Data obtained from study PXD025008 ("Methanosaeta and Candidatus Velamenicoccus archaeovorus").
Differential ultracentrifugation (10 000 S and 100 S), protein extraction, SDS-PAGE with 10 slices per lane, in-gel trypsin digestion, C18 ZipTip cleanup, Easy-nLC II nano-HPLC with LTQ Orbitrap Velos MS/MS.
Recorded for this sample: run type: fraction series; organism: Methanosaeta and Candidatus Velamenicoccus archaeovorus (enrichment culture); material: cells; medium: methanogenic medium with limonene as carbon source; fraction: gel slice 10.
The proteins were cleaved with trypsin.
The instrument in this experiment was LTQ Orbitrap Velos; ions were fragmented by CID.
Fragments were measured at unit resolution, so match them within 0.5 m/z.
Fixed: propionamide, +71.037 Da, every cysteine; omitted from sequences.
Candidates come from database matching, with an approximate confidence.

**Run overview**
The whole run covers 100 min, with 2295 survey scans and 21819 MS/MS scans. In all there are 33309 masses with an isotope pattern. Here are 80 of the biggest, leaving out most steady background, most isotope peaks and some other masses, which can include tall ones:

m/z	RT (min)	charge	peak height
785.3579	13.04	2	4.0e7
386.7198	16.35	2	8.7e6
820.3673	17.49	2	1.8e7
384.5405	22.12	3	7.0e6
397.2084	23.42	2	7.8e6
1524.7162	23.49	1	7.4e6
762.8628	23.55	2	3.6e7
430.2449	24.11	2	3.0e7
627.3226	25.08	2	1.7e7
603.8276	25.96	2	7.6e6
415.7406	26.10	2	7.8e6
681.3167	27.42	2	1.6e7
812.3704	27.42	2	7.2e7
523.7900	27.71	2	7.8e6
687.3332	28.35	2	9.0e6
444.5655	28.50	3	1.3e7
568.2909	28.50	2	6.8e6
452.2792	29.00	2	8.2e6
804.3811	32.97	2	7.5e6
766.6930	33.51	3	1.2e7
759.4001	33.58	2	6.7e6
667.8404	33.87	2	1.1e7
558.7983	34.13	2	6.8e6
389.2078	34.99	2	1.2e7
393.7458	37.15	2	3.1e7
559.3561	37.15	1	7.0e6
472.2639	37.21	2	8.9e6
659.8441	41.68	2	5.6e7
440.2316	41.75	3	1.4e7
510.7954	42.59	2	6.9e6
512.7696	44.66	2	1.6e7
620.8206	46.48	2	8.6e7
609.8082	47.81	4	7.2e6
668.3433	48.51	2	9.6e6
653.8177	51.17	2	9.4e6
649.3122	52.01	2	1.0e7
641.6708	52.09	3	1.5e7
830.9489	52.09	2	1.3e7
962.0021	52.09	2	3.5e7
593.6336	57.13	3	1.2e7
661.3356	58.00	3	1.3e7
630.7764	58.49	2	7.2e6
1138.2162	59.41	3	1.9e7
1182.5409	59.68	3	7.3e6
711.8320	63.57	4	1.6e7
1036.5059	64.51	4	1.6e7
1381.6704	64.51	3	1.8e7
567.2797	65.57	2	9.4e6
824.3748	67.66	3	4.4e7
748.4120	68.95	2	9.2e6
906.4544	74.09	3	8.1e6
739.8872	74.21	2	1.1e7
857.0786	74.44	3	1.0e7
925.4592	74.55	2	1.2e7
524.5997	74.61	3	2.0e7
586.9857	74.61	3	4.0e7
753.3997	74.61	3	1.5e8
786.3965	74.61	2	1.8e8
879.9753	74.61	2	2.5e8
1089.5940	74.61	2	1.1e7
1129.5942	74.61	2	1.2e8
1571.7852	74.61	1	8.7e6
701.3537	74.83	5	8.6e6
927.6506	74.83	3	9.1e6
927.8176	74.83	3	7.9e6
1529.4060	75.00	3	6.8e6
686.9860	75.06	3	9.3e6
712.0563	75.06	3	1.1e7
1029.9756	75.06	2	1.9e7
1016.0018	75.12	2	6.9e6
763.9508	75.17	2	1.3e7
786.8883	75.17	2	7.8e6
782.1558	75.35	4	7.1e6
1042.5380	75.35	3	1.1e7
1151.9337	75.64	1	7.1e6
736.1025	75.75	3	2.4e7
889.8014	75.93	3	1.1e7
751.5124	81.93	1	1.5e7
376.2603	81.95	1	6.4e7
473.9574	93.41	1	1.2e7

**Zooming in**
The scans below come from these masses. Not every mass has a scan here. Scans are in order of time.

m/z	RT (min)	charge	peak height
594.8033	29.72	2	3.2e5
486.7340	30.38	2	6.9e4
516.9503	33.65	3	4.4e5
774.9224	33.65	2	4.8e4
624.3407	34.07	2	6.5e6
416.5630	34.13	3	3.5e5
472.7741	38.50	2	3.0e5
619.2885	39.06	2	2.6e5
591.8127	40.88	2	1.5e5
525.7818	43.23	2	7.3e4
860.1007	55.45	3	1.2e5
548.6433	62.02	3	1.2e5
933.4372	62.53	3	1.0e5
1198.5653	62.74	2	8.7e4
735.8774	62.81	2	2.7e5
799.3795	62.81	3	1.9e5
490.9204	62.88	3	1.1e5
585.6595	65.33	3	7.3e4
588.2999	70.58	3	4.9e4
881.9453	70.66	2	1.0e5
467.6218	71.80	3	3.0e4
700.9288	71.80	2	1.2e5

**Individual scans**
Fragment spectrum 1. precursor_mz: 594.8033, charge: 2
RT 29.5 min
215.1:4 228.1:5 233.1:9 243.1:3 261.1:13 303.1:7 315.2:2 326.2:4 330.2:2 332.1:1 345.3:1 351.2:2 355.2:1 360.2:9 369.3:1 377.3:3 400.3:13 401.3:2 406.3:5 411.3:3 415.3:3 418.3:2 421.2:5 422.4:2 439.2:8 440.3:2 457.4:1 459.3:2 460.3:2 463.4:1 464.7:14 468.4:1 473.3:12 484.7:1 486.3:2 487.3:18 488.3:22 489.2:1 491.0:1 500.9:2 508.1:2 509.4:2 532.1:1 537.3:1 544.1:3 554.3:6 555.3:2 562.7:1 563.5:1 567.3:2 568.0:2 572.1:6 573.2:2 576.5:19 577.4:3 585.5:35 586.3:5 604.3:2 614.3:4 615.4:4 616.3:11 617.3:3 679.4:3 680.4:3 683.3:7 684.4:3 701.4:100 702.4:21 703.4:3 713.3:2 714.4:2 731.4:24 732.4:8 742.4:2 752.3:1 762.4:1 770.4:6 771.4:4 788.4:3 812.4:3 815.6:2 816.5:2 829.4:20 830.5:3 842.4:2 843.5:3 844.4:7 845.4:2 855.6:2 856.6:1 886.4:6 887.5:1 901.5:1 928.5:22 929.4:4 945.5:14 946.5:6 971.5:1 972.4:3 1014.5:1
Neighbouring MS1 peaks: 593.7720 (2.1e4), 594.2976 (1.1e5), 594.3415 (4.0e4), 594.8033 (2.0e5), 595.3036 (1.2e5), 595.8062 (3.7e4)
Peak labels: 303.1 [y2 +QR], 400.3 [y3 +P], 487.3 [y4 +S], 616.3 [y5 +E], 731.4 [y6 +D], 844.4 [y7 +L], 945.5 [y8 +T], 473.3 [y8++], 243.1 [b2 +EI], 701.4 [b6], 788.4 [b7 +S], 713.3 [y6-H2O], 928.5 [y8-NH3], 326.2 [b3-H2O], 439.2 [b4-H2O], 554.3 [b5-H2O], 683.3 [b6-H2O], 770.4 [b7-H2O], 215.1 [a2], 585.5 [parent-H2O++], 401.3 [y3 iso1], 440.3 [b4-H2O iso1], 555.3 [b5-H2O iso1], 617.3 [y5 iso1], 684.4 [b6-H2O iso1], 702.4 [b6 iso1], 732.4 [y6 iso1], 845.4 [y7 iso1], 929.4 [y8-NH3 iso1], 946.5 [y8 iso1]
Interpretation: EITLDESPQR selected as M+1
Confidence: secure

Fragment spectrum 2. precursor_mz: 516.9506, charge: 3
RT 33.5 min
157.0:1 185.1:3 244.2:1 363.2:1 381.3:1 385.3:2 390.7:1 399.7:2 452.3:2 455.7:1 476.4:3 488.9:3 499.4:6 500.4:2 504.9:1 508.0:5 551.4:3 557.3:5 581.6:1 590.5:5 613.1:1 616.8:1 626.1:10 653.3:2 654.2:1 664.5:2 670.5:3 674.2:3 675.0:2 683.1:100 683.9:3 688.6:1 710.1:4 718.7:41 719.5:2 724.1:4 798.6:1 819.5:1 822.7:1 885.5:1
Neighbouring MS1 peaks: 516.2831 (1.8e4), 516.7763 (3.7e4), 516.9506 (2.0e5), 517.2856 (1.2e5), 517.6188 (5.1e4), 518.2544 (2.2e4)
Peak labels: 452.3 [y4], 551.4 [y5 +V], 476.4 [y9++], 590.5 [y11++ +EV], 626.1 [y12++ +A], 683.1 [y13++ +N], 718.7 [y14++ +A], 185.1 [b2 +IA], 499.4 [b5 +NAE], 500.4 [b5 iso1]
Interpretation: IANAEVESALVAHPK
Confidence: secure

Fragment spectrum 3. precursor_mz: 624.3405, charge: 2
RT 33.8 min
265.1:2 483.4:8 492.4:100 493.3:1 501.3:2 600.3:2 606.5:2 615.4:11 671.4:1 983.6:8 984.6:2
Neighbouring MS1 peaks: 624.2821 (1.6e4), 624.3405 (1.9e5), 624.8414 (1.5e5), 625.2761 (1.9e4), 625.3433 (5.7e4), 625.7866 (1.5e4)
Peak labels: 501.3 [y4], 671.4 [y6 +AV], 983.6 [y10], 492.4 [y10++], 265.1 [b2 +YT], 615.4 [parent-H2O++], 984.6 [y10 iso1]
Interpretation: YTPGGTAVVNLR
Confidence: probable

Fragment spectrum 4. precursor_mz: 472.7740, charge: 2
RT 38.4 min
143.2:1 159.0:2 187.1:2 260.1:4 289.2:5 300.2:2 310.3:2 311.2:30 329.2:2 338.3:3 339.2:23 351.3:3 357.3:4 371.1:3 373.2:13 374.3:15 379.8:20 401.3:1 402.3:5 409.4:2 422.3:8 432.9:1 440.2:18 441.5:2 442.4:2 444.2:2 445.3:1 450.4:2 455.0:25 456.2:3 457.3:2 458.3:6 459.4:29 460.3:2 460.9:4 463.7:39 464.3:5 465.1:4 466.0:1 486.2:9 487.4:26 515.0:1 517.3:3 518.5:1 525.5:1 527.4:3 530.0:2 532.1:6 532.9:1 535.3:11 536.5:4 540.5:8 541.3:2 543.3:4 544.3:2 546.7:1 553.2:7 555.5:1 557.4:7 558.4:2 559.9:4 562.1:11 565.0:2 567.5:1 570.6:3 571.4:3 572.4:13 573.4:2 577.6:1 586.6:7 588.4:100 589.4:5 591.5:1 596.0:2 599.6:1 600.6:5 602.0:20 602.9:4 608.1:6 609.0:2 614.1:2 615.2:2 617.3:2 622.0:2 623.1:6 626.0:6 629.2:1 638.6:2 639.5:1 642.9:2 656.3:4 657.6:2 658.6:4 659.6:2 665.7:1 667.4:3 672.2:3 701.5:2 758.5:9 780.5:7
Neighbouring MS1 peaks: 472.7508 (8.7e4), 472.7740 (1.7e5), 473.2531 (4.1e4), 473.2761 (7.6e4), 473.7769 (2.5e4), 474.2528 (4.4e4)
Peak labels: 260.1 [y2 +LK], 374.3 [y3 +N], 487.4 [y4 +L], 588.4 [y5 +T], 701.5 [y6 +I], 758.5 [y7 +G], 379.8 [y7++], 187.1 [b2 +EG], 458.3 [b5 +GIT], 339.2 [b4-H2O], 440.2 [b5-H2O], 667.4 [b7-H2O], 780.5 [b8-H2O], 159.0 [a2], 463.7 [parent-H2O++], 589.4 [y5 iso1]
Interpretation: EGGITLNLK
Confidence: secure

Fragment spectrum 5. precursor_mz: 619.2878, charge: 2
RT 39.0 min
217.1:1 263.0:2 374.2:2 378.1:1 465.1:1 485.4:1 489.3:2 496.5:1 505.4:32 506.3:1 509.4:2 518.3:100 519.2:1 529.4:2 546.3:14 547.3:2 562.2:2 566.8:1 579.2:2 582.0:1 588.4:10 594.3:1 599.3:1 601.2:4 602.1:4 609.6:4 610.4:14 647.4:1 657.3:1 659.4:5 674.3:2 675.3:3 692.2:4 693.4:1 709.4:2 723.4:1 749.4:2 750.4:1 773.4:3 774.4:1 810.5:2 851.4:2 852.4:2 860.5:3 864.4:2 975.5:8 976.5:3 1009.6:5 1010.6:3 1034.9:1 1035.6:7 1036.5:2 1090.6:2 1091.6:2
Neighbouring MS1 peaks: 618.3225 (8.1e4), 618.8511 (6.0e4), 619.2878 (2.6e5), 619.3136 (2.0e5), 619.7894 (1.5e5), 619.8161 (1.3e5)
Peak labels: 489.3 [y4], 546.3 [y5 +G], 659.4 [y6 +L], 773.4 [y7 +N], 860.5 [y8 +S], 975.5 [y9 +D], 692.2 [b6], 562.2 [b5-NH3], 675.3 [b6-NH3], 610.4 [parent-H2O++], 547.3 [y5 iso1], 693.4 [b6 iso1], 774.4 [y7 iso1], 976.5 [y9 iso1]
Interpretation: FDDSNLGDLNK
Confidence: secure

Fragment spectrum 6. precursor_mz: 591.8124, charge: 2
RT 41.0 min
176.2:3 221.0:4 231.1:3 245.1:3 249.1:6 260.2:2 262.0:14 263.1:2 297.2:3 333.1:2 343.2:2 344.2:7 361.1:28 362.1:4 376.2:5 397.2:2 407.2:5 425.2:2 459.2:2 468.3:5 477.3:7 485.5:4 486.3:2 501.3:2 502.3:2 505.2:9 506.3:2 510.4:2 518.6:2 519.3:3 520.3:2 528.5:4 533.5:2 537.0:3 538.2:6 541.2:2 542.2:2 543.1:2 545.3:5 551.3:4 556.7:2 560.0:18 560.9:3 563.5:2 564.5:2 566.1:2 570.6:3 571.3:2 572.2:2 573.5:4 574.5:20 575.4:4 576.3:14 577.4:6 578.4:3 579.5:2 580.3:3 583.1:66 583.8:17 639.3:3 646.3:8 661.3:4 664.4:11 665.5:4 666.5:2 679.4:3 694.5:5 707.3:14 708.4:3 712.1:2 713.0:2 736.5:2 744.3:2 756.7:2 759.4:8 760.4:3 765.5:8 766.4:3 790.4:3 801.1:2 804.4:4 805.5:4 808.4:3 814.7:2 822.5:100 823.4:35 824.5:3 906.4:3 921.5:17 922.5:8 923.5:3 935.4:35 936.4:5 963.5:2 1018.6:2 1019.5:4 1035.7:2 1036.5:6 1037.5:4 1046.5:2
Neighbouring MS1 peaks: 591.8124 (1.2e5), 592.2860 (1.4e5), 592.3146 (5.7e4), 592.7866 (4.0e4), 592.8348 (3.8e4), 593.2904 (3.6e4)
Peak labels: 260.2 [y2 +LK], 407.2 [y3 +F], 664.4 [y6 +SGL], 765.5 [y7 +T], 822.5 [y8 +G], 921.5 [y9 +V], 262.0 [b2 +M[+15.9949]N], 361.1 [b3 +V], 519.3 [b5 +GT], 1036.5 [b10], 804.4 [y8-H2O], 245.1 [b2-NH3], 759.4 [b8-NH3], 906.4 [b9-NH3], 1019.5 [b10-NH3], 583.1 [parent-H2O++], 583.8 [parent-NH3++], 362.1 [b3 iso1], 665.5 [y6 iso1], 760.4 [b8-NH3 iso1], 766.4 [y7 iso1], 823.4 [y8 iso1], 922.5 [y9 iso1], 1037.5 [b10 iso1]
Interpretation: M[+15.9949]NVGTSGLFLK
Confidence: secure

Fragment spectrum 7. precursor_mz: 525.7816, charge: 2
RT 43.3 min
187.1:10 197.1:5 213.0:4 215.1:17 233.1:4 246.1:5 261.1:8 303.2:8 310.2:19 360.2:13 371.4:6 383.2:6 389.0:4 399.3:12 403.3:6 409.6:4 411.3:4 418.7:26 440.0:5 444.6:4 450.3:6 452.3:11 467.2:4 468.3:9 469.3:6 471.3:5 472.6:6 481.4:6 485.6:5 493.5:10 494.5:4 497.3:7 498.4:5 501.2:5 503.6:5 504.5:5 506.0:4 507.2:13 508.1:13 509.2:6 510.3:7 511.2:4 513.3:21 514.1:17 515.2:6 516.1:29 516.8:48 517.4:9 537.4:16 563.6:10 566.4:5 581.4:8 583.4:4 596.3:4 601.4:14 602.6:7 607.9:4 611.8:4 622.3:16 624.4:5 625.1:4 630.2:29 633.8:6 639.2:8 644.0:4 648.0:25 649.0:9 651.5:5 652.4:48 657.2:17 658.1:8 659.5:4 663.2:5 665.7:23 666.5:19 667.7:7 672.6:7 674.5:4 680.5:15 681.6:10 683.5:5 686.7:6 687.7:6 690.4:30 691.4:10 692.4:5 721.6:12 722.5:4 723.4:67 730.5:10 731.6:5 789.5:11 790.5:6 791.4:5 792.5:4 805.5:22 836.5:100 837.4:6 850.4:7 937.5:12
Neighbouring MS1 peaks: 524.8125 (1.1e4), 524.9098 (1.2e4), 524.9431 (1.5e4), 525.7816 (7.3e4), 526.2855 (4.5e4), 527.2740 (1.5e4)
Peak labels: 303.2 [y3 +GAR], 450.3 [y4 +F], 537.4 [y5 +S], 652.4 [y6 +D], 723.4 [y7 +A], 836.5 [y8 +I], 418.7 [y8++], 937.5 [y9 +T], 215.1 [b2 +IT], 399.3 [b4 +IA], 601.4 [b6 +DS], 805.5 [b8 +FG], 197.1 [b2-H2O], 310.2 [b3-H2O], 583.4 [b6-H2O], 187.1 [a2], 516.8 [parent-H2O++], 837.4 [y8 iso1]
Interpretation: ITIADSFGAR
Confidence: secure

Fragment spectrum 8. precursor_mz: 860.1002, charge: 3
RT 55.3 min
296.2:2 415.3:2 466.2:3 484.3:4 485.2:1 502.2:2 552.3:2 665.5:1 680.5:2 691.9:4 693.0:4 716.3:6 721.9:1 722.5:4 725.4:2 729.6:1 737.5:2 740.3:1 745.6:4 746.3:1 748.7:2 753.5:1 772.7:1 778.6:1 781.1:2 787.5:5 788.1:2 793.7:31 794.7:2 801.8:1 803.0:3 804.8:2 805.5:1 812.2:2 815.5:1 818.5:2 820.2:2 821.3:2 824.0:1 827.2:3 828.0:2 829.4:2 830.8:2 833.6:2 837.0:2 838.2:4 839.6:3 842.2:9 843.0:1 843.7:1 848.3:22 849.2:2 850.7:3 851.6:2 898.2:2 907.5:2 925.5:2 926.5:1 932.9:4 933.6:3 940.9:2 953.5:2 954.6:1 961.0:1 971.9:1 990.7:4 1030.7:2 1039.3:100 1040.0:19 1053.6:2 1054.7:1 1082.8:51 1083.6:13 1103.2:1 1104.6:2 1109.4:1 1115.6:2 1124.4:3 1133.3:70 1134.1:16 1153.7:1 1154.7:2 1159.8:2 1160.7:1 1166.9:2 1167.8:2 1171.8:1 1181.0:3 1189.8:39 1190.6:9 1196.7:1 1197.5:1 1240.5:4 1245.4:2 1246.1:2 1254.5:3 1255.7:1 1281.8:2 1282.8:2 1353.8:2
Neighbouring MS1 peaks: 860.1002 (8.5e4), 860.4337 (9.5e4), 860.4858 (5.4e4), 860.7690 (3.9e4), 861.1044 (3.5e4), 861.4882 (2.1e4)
Peak labels: 725.4 [y7], 838.2 [y8 +I], 1254.5 [y12], 932.9 [y18++], 1039.3 [y20++ +PD], 1082.8 [y21++ +S], 1133.3 [y22++ +T], 1189.8 [y23++ +I], 793.7 [y23+++], 842.2 [b9], 820.2 [y8-H2O], 843.0 [b9 iso1], 1255.7 [y12 iso1]
Interpretation: VTITSPDAGQIIKGDEDISFEGSAK
Confidence: secure

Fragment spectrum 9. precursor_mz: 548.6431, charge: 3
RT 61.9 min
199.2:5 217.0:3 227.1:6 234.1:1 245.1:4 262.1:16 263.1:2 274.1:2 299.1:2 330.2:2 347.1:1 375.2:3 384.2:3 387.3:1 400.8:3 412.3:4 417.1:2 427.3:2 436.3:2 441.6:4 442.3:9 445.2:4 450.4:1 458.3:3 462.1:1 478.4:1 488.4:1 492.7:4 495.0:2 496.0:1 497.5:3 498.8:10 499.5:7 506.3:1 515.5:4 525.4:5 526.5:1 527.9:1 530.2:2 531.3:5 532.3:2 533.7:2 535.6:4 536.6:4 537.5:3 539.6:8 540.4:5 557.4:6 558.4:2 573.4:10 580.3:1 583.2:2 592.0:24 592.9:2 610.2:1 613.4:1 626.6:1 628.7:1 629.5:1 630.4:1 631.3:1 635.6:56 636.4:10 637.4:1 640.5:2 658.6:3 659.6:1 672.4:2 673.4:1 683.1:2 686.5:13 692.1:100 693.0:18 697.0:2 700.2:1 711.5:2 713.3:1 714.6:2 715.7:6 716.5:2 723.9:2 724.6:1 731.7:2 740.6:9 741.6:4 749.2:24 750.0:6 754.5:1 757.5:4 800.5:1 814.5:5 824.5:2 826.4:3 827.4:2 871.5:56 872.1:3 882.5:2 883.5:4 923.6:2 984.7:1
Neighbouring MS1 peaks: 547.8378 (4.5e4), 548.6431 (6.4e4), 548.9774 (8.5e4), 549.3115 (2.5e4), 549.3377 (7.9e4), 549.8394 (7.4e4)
Peak labels: 557.4 [y5], 672.4 [y6 +D], 400.8 [y7++ +K], 498.8 [y9++ +PV], 592.0 [y10++ +W], 635.6 [y11++ +S], 692.1 [y12++ +I], 749.2 [y13++ +N], 262.1 [b2 +FN], 375.2 [b3 +I], 442.3 [y4-H2O], 245.1 [b2-NH3], 445.2 [b4-NH3], 740.6 [b13-H2O++ or y13-NH3++], 558.4 [y5 iso1], 673.4 [y6 iso1]
Interpretation: FNISWPVKDPILSK
Confidence: secure

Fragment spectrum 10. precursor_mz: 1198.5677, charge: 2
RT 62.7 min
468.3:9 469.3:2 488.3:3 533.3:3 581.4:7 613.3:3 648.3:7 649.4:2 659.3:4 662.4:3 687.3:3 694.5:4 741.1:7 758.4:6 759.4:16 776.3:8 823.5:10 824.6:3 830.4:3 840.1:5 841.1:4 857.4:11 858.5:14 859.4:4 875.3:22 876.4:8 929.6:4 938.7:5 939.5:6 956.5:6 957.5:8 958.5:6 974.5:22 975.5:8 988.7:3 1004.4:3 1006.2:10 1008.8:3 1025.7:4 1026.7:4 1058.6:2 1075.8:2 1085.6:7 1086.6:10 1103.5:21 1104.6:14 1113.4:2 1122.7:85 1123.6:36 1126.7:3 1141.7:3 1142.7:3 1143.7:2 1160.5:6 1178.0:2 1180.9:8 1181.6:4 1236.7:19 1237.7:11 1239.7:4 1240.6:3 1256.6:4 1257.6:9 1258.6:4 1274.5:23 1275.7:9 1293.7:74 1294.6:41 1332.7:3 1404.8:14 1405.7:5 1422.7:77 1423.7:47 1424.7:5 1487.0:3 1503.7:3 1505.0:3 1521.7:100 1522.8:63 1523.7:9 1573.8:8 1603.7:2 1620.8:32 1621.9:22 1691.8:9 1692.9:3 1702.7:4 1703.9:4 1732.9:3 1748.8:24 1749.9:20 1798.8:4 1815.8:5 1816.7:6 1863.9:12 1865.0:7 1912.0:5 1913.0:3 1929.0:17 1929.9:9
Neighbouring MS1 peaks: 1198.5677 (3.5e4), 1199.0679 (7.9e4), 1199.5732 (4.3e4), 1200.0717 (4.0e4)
Peak labels: 468.3 [y4], 581.4 [y5 +I], 694.5 [y6 +I], 823.5 [y7 +E], 1122.7 [y10 +PSD], 1236.7 [y11 +N], 1293.7 [y12 +G], 1422.7 [y13 +E], 1521.7 [y14 +V], 1620.8 [y15 +V], 1691.8 [y16 +A], 1748.8 [y17 +G], 1863.9 [y18 +D], 1006.2 [y19++ +F], 1141.7 [y22++ +GVD], 533.3 [b5], 648.3 [b6 +D], 776.3 [b8 +GA], 875.3 [b9 +V], 974.5 [b10 +V], 1103.5 [b11 +E], 1160.5 [b12 +G], 1274.5 [b13 +N], 1702.7 [b17], 1815.8 [b18 +I], 1929.0 [b19 +I], 1503.7 [y14-H2O], 687.3 [b7-H2O], 758.4 [b8-H2O], 759.4 [b8-NH3], 857.4 [b9-H2O], 858.5 [b9-NH3], 956.5 [b10-H2O], 957.5 [b10-NH3], 1085.6 [b11-H2O], 1256.6 [b13-H2O], 1257.6 [b13-NH3], 1798.8 [b18-NH3], 469.3 [y4 iso1], 649.4 [b6 iso1], 824.6 [y7 iso1], 859.4 [b9-NH3 iso1], 876.4 [b9 iso1], 958.5 [b10-NH3 iso1], 975.5 [b10 iso1], 1104.6 [b11 iso1], 1123.6 [y10 iso1], 1237.7 [y11 iso1], 1258.6 [b13-NH3 iso1], 1294.6 [y12 iso1], 1423.7 [y13 iso1], 1522.8 [y14 iso1], 1621.9 [y15 iso1], 1692.9 [y16 iso1], 1703.9 [b17 iso1], 1749.9 [y17 iso1], 1816.7 [b18 iso1], 1865.0 [y18 iso1], 1929.9 [b19 iso1]
Interpretation: NGVDFDGAVVEGNPSDEIISYAK
Confidence: secure

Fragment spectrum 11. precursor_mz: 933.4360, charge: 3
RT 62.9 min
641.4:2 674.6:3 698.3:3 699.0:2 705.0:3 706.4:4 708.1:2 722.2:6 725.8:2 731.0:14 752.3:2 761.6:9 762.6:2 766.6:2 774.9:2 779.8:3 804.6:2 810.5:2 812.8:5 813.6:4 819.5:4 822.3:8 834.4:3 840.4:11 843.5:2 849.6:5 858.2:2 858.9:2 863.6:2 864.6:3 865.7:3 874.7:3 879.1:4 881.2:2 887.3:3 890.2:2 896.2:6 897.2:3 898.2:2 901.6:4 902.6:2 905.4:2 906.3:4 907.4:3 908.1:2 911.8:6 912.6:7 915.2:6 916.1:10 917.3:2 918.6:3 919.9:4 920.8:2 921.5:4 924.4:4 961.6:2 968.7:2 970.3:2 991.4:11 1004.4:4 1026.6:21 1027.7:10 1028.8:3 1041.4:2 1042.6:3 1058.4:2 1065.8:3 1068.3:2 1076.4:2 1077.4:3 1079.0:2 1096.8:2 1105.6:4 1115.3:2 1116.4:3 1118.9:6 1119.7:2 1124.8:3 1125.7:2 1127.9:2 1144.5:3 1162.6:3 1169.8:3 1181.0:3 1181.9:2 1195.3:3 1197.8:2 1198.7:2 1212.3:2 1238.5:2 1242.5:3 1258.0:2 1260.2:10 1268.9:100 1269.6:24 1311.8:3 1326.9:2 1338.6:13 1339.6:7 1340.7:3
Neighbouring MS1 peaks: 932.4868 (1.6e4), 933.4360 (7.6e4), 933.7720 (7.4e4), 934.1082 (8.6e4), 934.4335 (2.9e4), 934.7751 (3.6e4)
Peak labels: no ion series assigned
Interpretation: no confident match

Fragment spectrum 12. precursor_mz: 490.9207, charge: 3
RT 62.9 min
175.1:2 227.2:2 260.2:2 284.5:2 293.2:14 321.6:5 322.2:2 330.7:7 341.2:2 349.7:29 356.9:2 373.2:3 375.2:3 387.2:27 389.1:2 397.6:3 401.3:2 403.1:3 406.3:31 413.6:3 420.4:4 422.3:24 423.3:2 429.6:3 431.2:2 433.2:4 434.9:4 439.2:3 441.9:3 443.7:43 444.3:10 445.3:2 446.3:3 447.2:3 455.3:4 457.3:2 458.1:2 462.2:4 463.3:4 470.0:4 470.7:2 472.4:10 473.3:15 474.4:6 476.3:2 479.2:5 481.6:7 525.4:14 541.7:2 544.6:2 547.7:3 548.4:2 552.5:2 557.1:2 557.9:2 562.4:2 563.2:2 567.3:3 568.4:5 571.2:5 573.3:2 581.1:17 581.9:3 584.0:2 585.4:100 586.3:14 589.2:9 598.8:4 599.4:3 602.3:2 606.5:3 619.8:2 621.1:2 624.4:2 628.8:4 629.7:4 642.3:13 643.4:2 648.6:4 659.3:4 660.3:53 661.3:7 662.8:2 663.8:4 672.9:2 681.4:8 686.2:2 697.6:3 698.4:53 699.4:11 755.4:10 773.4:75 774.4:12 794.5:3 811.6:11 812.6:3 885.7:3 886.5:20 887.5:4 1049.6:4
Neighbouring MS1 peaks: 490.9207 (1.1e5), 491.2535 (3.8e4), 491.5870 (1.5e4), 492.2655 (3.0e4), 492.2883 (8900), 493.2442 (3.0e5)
Peak labels: 422.3 [y3 +FQK], 585.4 [y4 +Y], 293.2 [y4++], 698.4 [y5 +I], 349.7 [y5++], 811.6 [y6 +L], 406.3 [y6++], 441.9 [y7++ +A], 606.5 [y10++ +LDT], 260.2 [b3 +SGD], 373.2 [b4 +L], 589.2 [b6 +DT], 660.3 [b7 +A], 330.7 [b7++], 773.4 [b8 +L], 387.2 [b8++], 886.5 [b9 +I], 443.7 [b9++], 1049.6 [b10 +Y], 525.4 [b10++], 662.8 [b12++ +FQ], 567.3 [y4-H2O], 681.4 [y5-NH3], 571.2 [b6-H2O], 642.3 [b7-H2O], 755.4 [b8-H2O], 423.3 [y3 iso1], 586.3 [y4 iso1], 643.4 [b7-H2O iso1], 661.3 [b7 iso1], 699.4 [y5 iso1], 774.4 [b8 iso1], 812.6 [y6 iso1], 887.5 [b9 iso1]
Interpretation: SGDLDTALIYFQK
Confidence: secure

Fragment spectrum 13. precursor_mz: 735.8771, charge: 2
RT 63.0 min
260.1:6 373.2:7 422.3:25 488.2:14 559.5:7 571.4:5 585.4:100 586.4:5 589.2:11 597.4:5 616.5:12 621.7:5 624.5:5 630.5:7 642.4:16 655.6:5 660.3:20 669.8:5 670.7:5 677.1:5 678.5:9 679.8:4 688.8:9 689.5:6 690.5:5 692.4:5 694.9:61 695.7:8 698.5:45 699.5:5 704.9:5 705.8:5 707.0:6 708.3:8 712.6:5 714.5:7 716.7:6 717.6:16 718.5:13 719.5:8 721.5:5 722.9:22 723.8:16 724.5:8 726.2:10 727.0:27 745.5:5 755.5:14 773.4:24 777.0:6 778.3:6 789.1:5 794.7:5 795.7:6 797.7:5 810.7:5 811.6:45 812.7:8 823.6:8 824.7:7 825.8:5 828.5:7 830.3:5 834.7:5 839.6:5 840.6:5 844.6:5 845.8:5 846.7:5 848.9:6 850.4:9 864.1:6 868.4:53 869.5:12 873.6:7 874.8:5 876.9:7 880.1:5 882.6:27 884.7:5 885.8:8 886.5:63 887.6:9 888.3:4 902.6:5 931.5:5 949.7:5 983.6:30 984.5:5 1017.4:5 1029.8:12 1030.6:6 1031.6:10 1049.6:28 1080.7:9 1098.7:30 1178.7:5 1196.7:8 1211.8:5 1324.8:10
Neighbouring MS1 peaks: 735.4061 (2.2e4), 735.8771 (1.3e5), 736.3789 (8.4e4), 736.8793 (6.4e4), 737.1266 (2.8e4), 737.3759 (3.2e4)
The same neutral mass as scan 12, in a different charge state and at about the same time. The peaks in common include that scan's b7, b8, b9, b10, y3, y4, y5 and y6.
Peak labels: 422.3 [y3 +FQK], 585.4 [y4 +Y], 698.5 [y5 +I], 811.6 [y6 +L], 882.6 [y7 +A], 983.6 [y8 +T], 1098.7 [y9 +D], 1211.8 [y10 +L], 692.4 [y12++ +GD], 260.1 [b3 +SGD], 373.2 [b4 +L], 488.2 [b5 +D], 589.2 [b6 +T], 660.3 [b7 +A], 773.4 [b8 +L], 886.5 [b9 +I], 1049.6 [b10 +Y], 1196.7 [b11 +F], 1324.8 [b12 +Q], 1080.7 [y9-H2O], 642.4 [b7-H2O], 755.5 [b8-H2O], 868.4 [b9-H2O], 1031.6 [b10-H2O], 1178.7 [b11-H2O], 727.0 [parent-H2O++], 586.4 [y4 iso1], 699.5 [y5 iso1], 812.7 [y6 iso1], 869.5 [b9-H2O iso1], 887.6 [b9 iso1], 984.5 [y8 iso1]
Interpretation: SGDLDTALIYFQK
Confidence: secure

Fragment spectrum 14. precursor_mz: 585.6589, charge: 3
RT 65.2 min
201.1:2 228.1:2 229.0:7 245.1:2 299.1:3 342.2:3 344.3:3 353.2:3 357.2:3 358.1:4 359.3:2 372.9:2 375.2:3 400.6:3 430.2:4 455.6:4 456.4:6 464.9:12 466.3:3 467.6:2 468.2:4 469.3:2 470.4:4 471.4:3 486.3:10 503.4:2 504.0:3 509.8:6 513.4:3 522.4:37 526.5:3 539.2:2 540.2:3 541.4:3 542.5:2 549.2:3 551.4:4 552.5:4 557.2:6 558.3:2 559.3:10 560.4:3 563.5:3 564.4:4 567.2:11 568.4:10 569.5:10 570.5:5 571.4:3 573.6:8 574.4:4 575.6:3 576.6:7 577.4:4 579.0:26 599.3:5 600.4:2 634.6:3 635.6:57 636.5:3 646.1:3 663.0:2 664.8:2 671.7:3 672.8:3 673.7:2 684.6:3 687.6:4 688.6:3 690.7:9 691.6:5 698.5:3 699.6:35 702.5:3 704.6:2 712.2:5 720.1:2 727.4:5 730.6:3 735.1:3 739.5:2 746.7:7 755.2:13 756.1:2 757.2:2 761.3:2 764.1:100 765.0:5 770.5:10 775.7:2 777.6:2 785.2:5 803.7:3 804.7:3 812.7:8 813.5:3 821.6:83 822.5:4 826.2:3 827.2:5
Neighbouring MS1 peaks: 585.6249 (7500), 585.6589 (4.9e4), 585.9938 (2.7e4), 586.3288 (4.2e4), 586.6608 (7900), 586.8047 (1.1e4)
Peak labels: 430.2 [y4], 559.3 [y5 +E], 464.9 [y8++ +QLK], 522.4 [y9++ +D], 579.0 [y10++ +I], 635.6 [y11++ +I], 699.6 [y12++ +Q], 764.1 [y13++ +E], 821.6 [y14++ +D], 229.0 [b2 +ID], 358.1 [b3 +E], 486.3 [b4 +Q], 599.3 [b5 +I], 755.2 [y13-H2O++], 560.4 [y5 iso1], 600.4 [b5 iso1]
Interpretation: IDEQIIDQLKEAALR
Confidence: secure

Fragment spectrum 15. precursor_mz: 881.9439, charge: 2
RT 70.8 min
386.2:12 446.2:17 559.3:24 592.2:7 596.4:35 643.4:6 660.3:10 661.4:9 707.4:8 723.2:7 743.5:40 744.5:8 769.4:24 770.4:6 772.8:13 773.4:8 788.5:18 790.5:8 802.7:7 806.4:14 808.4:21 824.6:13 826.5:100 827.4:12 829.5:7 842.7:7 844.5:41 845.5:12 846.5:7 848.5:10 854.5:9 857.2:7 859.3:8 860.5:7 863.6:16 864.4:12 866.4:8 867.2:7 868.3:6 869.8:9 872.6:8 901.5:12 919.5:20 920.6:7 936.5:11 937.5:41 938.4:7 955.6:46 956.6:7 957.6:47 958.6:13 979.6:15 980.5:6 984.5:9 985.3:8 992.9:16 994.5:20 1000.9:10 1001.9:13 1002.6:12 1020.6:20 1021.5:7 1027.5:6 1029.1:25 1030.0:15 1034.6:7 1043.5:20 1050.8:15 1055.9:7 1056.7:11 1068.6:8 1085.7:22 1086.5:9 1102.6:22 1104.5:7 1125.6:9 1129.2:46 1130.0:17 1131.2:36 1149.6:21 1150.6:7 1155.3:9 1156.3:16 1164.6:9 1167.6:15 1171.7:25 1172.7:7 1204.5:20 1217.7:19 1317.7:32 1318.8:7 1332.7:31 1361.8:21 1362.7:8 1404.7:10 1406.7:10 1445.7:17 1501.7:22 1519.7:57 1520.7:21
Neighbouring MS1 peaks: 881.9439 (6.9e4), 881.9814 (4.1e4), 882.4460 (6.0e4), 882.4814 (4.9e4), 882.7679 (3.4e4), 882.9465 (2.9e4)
Peak labels: 446.2 [y4], 559.3 [y5 +I], 769.4 [y7 +PI], 826.5 [y8 +G], 955.6 [y9 +E], 1102.6 [y10 +F], 1217.7 [y11 +D], 1332.7 [y12 +D], 1445.7 [y13 +L], 661.4 [b6], 808.4 [b7 +F], 937.5 [b8 +E], 994.5 [b9 +G], 1204.5 [b11 +PI], 1317.7 [b12 +I], 1404.7 [b13 +S], 1519.7 [b14 +D], 643.4 [b6-H2O], 790.5 [b7-H2O], 919.5 [b8-H2O], 1501.7 [b14-H2O], 770.4 [y7 iso1], 827.4 [y8 iso1], 920.6 [b8-H2O iso1], 938.4 [b8 iso1], 956.6 [y9 iso1], 1318.8 [b12 iso1], 1520.7 [b14 iso1]
Interpretation: AFVLDDFEGPIISDPK
Confidence: secure

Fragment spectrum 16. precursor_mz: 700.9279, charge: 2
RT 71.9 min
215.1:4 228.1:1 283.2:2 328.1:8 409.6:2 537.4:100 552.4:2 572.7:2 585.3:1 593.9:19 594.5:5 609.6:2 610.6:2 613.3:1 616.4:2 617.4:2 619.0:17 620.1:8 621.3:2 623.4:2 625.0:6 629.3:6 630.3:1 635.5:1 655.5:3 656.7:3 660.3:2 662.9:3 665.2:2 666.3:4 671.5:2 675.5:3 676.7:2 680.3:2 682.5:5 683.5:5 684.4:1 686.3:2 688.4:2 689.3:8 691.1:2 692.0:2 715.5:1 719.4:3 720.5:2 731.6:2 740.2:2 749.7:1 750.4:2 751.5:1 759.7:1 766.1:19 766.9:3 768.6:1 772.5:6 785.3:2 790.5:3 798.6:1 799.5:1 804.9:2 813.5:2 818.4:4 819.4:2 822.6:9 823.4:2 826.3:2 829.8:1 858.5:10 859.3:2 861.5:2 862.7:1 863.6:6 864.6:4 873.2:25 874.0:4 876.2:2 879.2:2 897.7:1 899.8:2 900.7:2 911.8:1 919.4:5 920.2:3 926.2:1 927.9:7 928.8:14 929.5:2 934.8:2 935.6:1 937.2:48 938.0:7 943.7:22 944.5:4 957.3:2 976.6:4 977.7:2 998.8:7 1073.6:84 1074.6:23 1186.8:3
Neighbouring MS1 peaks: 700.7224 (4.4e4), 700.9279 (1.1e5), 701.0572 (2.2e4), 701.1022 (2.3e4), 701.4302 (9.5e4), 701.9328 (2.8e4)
Peak labels: 772.5 [y8], 976.6 [y10 +GF], 1073.6 [y11 +P], 537.4 [y11++], 1186.8 [y12 +I], 593.9 [y12++], 215.1 [b2 +TL], 328.1 [b3 +I], 629.3 [b6 +PGF], 686.3 [b7 +G], 785.3 [b8 +V], 858.5 [a9], 692.0 [parent-H2O++], 630.3 [b6 iso1], 977.7 [y10 iso1], 1074.6 [y11 iso1]
Interpretation: TLIPGFGVTAALLK
Confidence: secure

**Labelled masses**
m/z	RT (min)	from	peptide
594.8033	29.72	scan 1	EITLDESPQR selected as M+1
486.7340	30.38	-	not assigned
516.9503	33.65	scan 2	IANAEVESALVAHPK
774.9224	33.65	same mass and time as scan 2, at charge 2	IANAEVESALVAHPK
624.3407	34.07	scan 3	YTPGGTAVVNLR
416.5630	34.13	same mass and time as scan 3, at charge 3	YTPGGTAVVNLR
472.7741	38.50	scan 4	EGGITLNLK
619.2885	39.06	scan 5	FDDSNLGDLNK
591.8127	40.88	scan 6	M[+15.9949]NVGTSGLFLK
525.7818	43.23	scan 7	ITIADSFGAR
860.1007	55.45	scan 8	VTITSPDAGQIIKGDEDISFEGSAK
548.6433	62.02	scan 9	FNISWPVKDPILSK
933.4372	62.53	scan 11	not assigned
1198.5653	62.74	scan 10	NGVDFDGAVVEGNPSDEIISYAK
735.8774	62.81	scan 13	SGDLDTALIYFQK
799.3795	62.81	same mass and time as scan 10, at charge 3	NGVDFDGAVVEGNPSDEIISYAK
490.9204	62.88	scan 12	SGDLDTALIYFQK
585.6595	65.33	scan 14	IDEQIIDQLKEAALR
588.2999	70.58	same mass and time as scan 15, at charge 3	AFVLDDFEGPIISDPK
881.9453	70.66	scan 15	AFVLDDFEGPIISDPK
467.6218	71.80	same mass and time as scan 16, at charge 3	TLIPGFGVTAALLK
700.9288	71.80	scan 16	TLIPGFGVTAALLK